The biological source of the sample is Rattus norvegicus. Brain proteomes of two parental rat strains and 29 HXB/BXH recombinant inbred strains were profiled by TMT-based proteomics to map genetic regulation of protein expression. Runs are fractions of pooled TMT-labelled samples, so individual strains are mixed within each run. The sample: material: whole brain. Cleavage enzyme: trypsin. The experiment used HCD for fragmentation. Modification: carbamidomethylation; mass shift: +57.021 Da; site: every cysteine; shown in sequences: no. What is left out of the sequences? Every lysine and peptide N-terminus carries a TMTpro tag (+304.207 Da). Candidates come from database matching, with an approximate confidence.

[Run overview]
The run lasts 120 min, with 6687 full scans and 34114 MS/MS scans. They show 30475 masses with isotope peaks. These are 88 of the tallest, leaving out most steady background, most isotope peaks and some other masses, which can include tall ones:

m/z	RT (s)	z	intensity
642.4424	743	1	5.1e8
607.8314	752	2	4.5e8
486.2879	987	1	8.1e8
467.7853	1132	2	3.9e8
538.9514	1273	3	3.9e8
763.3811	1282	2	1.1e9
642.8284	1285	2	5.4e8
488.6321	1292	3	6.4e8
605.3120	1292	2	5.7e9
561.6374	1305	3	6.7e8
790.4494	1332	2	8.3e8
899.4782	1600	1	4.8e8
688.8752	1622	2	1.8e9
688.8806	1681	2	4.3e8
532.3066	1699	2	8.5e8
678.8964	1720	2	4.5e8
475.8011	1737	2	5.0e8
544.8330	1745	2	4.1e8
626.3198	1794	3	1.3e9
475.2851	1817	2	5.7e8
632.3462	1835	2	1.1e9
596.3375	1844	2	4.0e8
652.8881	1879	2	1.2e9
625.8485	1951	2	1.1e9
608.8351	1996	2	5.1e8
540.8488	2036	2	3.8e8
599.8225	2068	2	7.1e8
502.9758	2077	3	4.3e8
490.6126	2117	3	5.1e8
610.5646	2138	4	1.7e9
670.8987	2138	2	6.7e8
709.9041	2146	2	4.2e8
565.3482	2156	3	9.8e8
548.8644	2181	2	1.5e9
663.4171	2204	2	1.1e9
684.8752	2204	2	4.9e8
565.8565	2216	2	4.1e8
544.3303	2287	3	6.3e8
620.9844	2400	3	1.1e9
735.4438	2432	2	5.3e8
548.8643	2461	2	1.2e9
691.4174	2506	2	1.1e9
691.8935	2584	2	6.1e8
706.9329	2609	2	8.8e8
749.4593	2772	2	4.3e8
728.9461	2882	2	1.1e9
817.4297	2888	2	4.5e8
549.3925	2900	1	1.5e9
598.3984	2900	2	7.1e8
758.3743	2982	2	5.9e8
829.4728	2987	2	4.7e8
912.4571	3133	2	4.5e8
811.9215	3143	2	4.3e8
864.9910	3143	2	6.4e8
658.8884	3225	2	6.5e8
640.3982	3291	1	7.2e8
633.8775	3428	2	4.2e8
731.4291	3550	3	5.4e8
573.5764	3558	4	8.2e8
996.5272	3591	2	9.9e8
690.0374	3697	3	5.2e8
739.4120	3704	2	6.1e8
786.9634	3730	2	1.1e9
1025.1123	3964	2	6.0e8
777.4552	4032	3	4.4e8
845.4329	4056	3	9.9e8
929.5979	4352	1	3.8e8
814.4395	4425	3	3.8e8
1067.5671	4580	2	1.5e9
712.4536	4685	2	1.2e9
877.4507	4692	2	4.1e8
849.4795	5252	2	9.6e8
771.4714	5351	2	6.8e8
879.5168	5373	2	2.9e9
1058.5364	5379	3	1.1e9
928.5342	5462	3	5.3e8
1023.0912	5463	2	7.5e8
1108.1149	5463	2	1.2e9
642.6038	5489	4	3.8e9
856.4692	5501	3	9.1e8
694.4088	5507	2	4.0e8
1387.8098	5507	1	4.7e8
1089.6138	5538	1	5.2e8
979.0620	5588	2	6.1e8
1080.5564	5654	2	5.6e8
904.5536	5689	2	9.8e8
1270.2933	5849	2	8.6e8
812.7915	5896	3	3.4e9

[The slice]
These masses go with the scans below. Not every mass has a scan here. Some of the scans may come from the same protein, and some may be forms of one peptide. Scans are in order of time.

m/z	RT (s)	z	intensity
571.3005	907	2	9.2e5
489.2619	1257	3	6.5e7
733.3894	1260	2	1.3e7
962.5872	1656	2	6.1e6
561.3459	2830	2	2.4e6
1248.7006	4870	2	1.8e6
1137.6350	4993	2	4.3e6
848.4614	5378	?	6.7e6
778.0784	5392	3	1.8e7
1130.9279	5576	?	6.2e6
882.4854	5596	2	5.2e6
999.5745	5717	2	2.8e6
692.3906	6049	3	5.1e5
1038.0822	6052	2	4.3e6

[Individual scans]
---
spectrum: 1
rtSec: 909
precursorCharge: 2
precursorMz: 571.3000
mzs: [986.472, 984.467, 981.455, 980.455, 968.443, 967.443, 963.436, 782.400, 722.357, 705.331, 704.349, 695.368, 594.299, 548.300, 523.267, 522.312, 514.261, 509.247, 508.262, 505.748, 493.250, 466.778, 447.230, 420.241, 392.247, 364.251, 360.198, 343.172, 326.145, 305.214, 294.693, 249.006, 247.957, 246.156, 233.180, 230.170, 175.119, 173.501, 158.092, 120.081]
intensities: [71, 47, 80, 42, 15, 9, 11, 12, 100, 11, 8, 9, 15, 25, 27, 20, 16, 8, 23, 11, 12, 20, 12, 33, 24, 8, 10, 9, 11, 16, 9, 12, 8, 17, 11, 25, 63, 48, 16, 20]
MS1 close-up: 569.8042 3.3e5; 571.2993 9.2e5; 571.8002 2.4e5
Sequences that fit:
* DQFSGQR 0.99
Interpreted peaks: immonium F = 120.081; y_1-NH3 = 158.092; y_1 = 175.119; intact tag = 305.214; y_3-NH3 = 343.172; y_3 = 360.198; a_1 = 392.247; b_1 = 420.241; y_4 = 447.230; b_2 = 548.300; y_5 = 594.299; b_3 = 695.368; y_6-H2O = 704.349; y_6-NH3 = 705.331; y_6 = 722.357; b_4 = 782.400

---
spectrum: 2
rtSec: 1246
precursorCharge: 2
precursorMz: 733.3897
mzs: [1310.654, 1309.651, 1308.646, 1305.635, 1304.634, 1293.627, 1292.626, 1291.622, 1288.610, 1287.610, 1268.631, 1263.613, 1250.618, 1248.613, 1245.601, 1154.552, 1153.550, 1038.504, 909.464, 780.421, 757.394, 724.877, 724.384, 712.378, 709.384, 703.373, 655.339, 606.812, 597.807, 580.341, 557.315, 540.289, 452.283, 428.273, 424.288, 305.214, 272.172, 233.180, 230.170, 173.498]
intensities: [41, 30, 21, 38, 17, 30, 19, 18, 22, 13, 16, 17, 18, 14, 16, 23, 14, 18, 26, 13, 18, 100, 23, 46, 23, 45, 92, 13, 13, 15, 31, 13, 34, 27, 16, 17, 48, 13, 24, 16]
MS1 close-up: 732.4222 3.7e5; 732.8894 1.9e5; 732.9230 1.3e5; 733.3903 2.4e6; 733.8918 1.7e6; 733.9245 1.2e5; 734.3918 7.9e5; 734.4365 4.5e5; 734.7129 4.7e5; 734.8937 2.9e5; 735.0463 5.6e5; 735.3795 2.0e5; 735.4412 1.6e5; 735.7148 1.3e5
Sequences that fit:
* FQEAEERPR 0.99
Interpreted peaks: y_2 = 272.172; intact tag = 305.214; a_1 = 424.288; y_3 = 428.273; b_1 = 452.283; y_4-NH3 = 540.289; y_4 = 557.315; b_2 = 580.341; b_7^2 = 597.807; b_3 = 709.384; parent-H2O^2 = 724.384; parent-NH3^2 = 724.877; y_6 = 757.394; b_4 = 780.421; b_5 = 909.464; b_6 = 1038.504

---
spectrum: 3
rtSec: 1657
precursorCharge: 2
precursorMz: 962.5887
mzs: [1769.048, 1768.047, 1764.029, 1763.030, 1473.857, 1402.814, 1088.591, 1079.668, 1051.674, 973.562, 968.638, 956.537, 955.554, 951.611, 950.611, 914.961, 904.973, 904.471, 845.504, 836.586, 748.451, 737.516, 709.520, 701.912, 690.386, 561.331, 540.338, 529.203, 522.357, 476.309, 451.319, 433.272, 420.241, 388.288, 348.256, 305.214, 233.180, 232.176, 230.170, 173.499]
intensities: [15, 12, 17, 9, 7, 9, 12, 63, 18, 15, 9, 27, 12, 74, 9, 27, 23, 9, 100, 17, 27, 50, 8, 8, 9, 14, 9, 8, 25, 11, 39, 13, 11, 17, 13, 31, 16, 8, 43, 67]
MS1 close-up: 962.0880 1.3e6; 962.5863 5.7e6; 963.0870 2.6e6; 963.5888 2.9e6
Sequences that fit:
* KVDQPPEAK 0.99
Interpreted peaks: intact tag = 305.214; y_1 = 451.319; y_2 = 522.357; b_4^2 = 540.338; b_7^2 = 701.912; a_1 = 709.520; b_1 = 737.516; y_4 = 748.451; b_2 = 836.586; y_5 = 845.504; b_3 = 951.611; y_6-H2O = 955.554; y_6-NH3 = 956.537; y_6 = 973.562; a_4 = 1051.674; b_4 = 1079.668; y_7 = 1088.591; b_7 = 1402.814; b_8 = 1473.857

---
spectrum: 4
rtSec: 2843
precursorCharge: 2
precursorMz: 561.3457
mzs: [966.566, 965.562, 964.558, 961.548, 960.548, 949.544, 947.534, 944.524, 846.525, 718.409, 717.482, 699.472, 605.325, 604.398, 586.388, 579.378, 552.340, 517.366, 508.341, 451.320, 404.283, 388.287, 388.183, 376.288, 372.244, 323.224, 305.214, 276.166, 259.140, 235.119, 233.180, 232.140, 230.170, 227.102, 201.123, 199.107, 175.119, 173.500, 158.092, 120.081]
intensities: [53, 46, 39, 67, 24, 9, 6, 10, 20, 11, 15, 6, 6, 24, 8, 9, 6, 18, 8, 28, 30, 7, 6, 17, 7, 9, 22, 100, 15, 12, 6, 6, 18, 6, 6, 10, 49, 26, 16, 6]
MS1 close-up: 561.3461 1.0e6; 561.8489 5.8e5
Sequences that fit:
* VLSLETR 0.50
* VLSIETR 0.50
I/L variants: identical fragment masses.
Interpreted peaks for the first candidate: y_1-NH3 = 158.092; y_1 = 175.119; LS internal = 201.123; y_2-NH3 = 259.140; y_2 = 276.166; intact tag = 305.214; a_1 = 376.288; y_3-NH3 = 388.183; b_1 = 404.283; b_2 = 517.366; parent-H2O^2 = 552.340; b_3-H2O = 586.388; b_3 = 604.398; y_5 = 605.325; b_4-H2O = 699.472; b_4 = 717.482; y_6 = 718.409; b_5 = 846.525

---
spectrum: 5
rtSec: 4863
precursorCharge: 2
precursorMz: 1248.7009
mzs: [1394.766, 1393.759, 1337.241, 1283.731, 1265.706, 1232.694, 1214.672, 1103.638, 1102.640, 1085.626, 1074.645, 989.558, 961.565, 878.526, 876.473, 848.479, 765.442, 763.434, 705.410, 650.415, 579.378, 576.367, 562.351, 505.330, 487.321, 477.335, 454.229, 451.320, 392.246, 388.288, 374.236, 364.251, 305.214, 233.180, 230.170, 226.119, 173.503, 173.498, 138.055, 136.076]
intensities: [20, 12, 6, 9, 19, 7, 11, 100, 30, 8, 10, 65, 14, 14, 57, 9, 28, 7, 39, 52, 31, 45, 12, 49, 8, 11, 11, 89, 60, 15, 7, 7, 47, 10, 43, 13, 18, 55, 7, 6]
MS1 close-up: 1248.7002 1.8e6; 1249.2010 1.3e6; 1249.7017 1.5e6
Sequences that fit:
* SLAEGNLLYQPQLDAQK 0.99
Interpreted peaks: immonium Y = 136.076; QP internal = 226.119; intact tag = 305.214; a_1 = 364.251; b_1 = 392.246; y_1 = 451.320; PQLD internal = 454.229; a_2 = 477.335; b_2-H2O = 487.321; b_2 = 505.330; y_2-NH3 = 562.351; b_3 = 576.367; y_2 = 579.378; y_3 = 650.415; b_4 = 705.410; y_4 = 765.442; a_6 = 848.479; b_6 = 876.473; y_5 = 878.526; a_7 = 961.565; b_7 = 989.558; a_8 = 1074.645; b_8-NH3 = 1085.626; b_8 = 1102.640; y_7 = 1103.638; y_8-NH3 = 1214.672; b_9 = 1265.706; b_10 = 1393.759; y_9 = 1394.766

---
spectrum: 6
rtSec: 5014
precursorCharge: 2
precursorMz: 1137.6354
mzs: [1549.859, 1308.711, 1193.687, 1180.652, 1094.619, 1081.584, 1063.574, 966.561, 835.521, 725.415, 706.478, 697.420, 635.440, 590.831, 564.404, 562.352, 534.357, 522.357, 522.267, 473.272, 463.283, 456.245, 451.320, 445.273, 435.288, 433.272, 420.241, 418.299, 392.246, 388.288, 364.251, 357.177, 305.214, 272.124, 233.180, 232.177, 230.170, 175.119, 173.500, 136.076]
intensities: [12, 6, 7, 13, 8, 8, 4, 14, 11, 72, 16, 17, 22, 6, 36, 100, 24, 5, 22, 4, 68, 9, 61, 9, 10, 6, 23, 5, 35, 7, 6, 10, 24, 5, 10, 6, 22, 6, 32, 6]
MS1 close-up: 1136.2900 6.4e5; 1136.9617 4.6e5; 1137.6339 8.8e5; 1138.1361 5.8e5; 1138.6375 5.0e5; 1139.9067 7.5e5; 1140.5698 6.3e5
Sequences that fit:
* SAVYPTSAVQMEAALK 0.99
Interpreted peaks: immonium Y = 136.076; EAA internal = 272.124; intact tag = 305.214; PTSA internal = 357.177; a_1 = 364.251; b_1 = 392.246; a_2 = 435.288; b_2-H2O = 445.273; y_1 = 451.320; PTSAV internal = 456.245; b_2 = 463.283; a_3 = 534.357; b_3 = 562.352; y_2 = 564.404; y_3 = 635.440; a_4 = 697.420; y_4 = 706.478; b_4 = 725.415; y_5 = 835.521; y_6 = 966.561; b_8-H2O = 1063.574; b_8 = 1081.584; y_7 = 1094.619; b_9 = 1180.652; y_8 = 1193.687; b_10 = 1308.711; y_12 = 1549.859

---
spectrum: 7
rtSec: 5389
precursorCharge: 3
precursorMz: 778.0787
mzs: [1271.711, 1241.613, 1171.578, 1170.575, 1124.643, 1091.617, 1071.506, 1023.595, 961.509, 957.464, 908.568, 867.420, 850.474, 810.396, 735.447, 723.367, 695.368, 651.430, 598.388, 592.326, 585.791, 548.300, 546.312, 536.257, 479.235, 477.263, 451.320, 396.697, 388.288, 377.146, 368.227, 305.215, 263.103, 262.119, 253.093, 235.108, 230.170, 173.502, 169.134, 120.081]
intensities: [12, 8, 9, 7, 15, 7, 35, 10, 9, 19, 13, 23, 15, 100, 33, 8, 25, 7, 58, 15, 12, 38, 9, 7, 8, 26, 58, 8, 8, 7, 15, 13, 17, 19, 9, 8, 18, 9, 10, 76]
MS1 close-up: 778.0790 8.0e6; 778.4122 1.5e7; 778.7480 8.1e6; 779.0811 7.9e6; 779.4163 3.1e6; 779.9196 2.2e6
Sequences that fit:
* GDAFDFNVALQDHFK 0.99
Interpreted peaks: immonium F = 120.081; FD-CO internal = 235.108; DH internal = 253.093; FN internal = 262.119; FD internal = 263.103; intact tag = 305.215; y_3^2 = 368.227; DFN internal = 377.146; y_1 = 451.320; b_2 = 477.263; y_6^2 = 546.312; b_3 = 548.300; y_2 = 598.388; b_4 = 695.368; y_3 = 735.447; b_5 = 810.396; y_4 = 850.474; b_6 = 957.464; y_5-NH3 = 961.509; b_7 = 1071.506; y_6 = 1091.617; b_8 = 1170.575; b_8 iso1 = 1171.578; b_9 = 1241.613
Likely also present: TGEMSGPVFTDSGIHIILR, charge 3, m/z 778.75; its peaks: b_3 = 592.326; y_5 = 651.430; b_4 = 723.367; b_6 = 867.420; y_8 = 908.568; y_9 = 1023.595; y_10 = 1124.643; y_11 = 1271.711

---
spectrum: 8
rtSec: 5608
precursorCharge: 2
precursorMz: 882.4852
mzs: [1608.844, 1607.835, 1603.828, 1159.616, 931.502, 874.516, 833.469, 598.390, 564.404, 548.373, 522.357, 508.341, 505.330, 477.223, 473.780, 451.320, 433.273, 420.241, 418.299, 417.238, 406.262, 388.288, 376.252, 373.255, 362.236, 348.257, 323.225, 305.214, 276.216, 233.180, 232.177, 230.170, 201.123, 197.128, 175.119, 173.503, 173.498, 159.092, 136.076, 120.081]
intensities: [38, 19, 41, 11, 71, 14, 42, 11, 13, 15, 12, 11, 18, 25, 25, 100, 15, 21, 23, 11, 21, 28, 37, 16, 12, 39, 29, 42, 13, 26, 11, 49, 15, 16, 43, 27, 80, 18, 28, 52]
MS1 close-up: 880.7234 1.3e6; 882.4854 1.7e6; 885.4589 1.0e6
Sequences that fit:
* AGATLDILVENMGR 0.90
Interpreted peaks: y_1 = 175.119; intact tag = 305.214; a_1 = 348.257; b_1 = 376.252; b_2 = 433.273; y_4 = 477.223; b_6 = 833.469; y_8 = 931.502; y_10 = 1159.616

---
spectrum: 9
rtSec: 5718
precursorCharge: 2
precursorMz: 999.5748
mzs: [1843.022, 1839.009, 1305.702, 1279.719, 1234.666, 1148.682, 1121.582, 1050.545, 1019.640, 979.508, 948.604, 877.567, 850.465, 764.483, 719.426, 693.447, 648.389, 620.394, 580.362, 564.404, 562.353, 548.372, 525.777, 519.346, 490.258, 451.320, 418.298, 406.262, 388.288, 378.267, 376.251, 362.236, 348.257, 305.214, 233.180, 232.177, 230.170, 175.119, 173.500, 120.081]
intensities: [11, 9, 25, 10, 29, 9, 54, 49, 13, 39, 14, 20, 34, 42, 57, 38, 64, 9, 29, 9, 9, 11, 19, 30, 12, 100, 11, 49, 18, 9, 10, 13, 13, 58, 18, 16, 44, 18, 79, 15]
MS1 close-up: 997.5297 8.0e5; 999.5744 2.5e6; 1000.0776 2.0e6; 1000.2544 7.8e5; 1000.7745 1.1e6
Sequences that fit:
* TLEAMEAALALEK 0.99
Interpreted peaks: intact tag = 305.214; a_1 = 378.267; b_1 = 406.262; y_1 = 451.320; b_2 = 519.346; y_2-H2O = 562.353; y_2 = 580.362; a_3 = 620.394; b_3 = 648.389; y_3 = 693.447; b_4 = 719.426; y_4 = 764.483; b_5 = 850.465; y_5 = 877.567; y_6 = 948.604; b_6 = 979.508; y_7 = 1019.640; b_7 = 1050.545; b_8 = 1121.582; y_8 = 1148.682; b_9 = 1234.666; y_9 = 1279.719; b_10 = 1305.702

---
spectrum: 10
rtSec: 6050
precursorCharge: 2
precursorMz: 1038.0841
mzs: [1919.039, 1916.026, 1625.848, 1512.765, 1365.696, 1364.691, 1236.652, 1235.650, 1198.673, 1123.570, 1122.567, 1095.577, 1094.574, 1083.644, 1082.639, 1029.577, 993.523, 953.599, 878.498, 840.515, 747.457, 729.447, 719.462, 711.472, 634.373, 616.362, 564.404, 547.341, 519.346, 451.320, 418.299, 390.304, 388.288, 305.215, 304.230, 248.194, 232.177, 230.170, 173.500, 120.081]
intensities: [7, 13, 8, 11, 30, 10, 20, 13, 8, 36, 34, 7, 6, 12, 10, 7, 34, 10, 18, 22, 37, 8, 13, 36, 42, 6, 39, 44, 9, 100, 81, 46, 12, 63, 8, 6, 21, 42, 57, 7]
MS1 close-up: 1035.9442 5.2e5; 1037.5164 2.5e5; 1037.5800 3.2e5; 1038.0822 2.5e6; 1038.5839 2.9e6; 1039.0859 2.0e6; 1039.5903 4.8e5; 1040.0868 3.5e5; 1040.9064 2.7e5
Sequences that fit:
* IESLMDEIEFLK 0.99
Interpreted peaks: immonium F = 120.081; intact tag = 305.215; a_1 = 390.304; b_1 = 418.299; y_1 = 451.320; a_2 = 519.346; b_2 = 547.341; y_2 = 564.404; b_3-H2O = 616.362; b_3 = 634.373; y_3 = 711.472; a_4 = 719.462; b_4-H2O = 729.447; b_4 = 747.457; y_4 = 840.515; b_5 = 878.498; y_5 = 953.599; b_6 = 993.523; parent-NH3^2 = 1029.577; y_6 = 1082.639; y_6 iso1 = 1083.644; a_7 = 1094.574; a_7 iso1 = 1095.577; b_7 = 1122.567; b_7 iso1 = 1123.570; b_8 = 1235.650; b_9 = 1364.691

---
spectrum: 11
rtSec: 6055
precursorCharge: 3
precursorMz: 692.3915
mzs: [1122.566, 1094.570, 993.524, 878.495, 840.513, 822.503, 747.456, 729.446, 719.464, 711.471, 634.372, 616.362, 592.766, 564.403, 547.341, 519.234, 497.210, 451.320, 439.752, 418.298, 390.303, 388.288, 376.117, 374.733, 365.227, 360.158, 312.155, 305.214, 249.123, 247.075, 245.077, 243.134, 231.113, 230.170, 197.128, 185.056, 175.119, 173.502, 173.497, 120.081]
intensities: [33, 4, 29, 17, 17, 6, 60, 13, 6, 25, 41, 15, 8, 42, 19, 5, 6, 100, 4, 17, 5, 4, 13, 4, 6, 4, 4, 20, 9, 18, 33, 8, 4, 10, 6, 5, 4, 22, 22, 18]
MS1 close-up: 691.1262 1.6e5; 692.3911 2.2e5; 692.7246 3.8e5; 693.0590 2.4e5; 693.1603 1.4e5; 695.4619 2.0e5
Same neutral mass as scan 10, at another charge and at about the same time. Recurring here: scan 10's b_4, b_5, b_6, b_7, y_1, y_2, y_3 and y_4.
Sequences that fit:
* IESLMDEIEFLK 0.99
Interpreted peaks: immonium F = 120.081; EI internal = 243.134; DE internal = 245.077; MD internal = 247.075; intact tag = 305.214; LMD internal = 360.158; MDE internal = 376.117; a_1 = 390.303; b_1 = 418.298; y_1 = 451.320; b_2 = 547.341; y_2 = 564.403; b_3-H2O = 616.362; b_3 = 634.372; y_3 = 711.471; a_4 = 719.464; b_4-H2O = 729.446; b_4 = 747.456; y_4-H2O = 822.503; y_4 = 840.513; b_5 = 878.495; b_6 = 993.524; a_7 = 1094.570; b_7 = 1122.566

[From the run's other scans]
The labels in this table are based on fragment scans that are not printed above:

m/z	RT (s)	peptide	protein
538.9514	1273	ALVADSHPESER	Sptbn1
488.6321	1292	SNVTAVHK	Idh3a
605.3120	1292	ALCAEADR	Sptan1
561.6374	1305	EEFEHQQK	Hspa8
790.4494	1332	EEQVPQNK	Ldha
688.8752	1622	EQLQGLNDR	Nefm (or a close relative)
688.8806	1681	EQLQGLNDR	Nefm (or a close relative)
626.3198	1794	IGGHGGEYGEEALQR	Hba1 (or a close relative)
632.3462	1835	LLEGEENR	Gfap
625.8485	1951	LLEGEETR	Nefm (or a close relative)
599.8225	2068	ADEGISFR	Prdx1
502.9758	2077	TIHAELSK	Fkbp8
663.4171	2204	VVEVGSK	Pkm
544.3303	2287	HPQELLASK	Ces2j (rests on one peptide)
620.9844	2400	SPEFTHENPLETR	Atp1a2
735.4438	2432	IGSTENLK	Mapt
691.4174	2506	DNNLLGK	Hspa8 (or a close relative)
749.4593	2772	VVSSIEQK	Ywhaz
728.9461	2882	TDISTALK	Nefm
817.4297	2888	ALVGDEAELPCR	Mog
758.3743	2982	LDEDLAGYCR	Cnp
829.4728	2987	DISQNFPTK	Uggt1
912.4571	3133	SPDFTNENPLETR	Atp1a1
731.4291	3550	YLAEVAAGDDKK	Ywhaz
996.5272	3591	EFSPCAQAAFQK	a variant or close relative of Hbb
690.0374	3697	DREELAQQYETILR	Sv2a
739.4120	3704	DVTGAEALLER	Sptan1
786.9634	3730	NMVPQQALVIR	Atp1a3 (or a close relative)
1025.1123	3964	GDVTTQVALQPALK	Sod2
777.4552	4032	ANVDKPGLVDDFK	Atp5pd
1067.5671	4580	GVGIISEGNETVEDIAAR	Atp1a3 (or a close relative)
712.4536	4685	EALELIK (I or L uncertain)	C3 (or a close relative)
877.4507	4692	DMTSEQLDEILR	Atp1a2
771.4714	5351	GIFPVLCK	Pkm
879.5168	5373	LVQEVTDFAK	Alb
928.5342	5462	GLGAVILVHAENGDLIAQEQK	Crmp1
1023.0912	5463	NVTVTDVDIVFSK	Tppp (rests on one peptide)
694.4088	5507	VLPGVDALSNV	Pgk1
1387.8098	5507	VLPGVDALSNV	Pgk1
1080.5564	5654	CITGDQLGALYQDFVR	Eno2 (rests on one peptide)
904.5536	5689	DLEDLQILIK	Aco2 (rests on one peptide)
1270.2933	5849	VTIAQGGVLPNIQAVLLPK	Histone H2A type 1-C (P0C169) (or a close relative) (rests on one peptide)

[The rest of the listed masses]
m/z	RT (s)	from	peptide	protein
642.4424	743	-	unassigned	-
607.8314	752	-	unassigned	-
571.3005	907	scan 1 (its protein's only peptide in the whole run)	DQFSGQR	Ly75 (rests on one peptide)
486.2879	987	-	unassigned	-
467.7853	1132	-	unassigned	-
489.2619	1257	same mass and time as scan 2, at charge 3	FQEAEERPR	Hsph1
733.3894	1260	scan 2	FQEAEERPR	Hsph1
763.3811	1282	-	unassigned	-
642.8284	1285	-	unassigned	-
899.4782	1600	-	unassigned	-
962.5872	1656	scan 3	KVDQPPEAK	Hsph1
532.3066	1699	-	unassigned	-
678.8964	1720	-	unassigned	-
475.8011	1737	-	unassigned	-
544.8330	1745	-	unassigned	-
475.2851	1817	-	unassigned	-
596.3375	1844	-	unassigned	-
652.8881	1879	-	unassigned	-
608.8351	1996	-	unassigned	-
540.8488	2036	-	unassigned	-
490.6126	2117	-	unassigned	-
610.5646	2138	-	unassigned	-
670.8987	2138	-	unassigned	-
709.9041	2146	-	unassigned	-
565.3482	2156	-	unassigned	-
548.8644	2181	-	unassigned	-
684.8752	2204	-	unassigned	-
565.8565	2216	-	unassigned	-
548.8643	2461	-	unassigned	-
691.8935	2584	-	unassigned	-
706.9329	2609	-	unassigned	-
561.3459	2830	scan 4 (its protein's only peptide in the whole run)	VLSLETR (I or L uncertain)	Olfm3 (rests on one peptide)
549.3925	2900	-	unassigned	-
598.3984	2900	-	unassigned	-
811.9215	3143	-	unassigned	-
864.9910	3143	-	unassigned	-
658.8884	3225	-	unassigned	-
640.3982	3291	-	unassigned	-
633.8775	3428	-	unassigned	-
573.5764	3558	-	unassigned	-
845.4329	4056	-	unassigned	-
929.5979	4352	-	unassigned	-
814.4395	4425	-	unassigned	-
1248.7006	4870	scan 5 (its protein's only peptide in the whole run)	SLAEGNLLYQPQLDAQK	Vps37b (rests on one peptide)
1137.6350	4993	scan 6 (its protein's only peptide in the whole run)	SAVYPTSAVQMEAALK	Msra (rests on one peptide)
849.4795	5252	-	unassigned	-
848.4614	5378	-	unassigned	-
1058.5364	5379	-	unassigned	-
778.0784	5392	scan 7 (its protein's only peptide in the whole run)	GDAFDFNVALQDHFK	Necap2 (rests on one peptide)
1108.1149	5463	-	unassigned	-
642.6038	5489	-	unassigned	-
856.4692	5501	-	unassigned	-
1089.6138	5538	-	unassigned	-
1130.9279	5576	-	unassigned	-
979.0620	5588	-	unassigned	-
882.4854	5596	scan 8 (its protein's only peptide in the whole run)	AGATLDILVENMGR	Glb1 (rests on one peptide)
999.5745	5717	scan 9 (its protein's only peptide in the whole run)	TLEAMEAALALEK	Ftl1 (or a close relative) (rests on one peptide)
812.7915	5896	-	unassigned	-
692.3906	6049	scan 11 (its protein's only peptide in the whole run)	IESLMDEIEFLK	Prph (rests on one peptide)
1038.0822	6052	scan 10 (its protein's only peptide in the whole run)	IESLMDEIEFLK	Prph (rests on one peptide)

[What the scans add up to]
- Scans 2 and 3: 2 peptides of Heat shock protein 105 kDa (Hsph1, Q66HA8). These scans cover residues 578-586 and 707-715 of its 858 residues.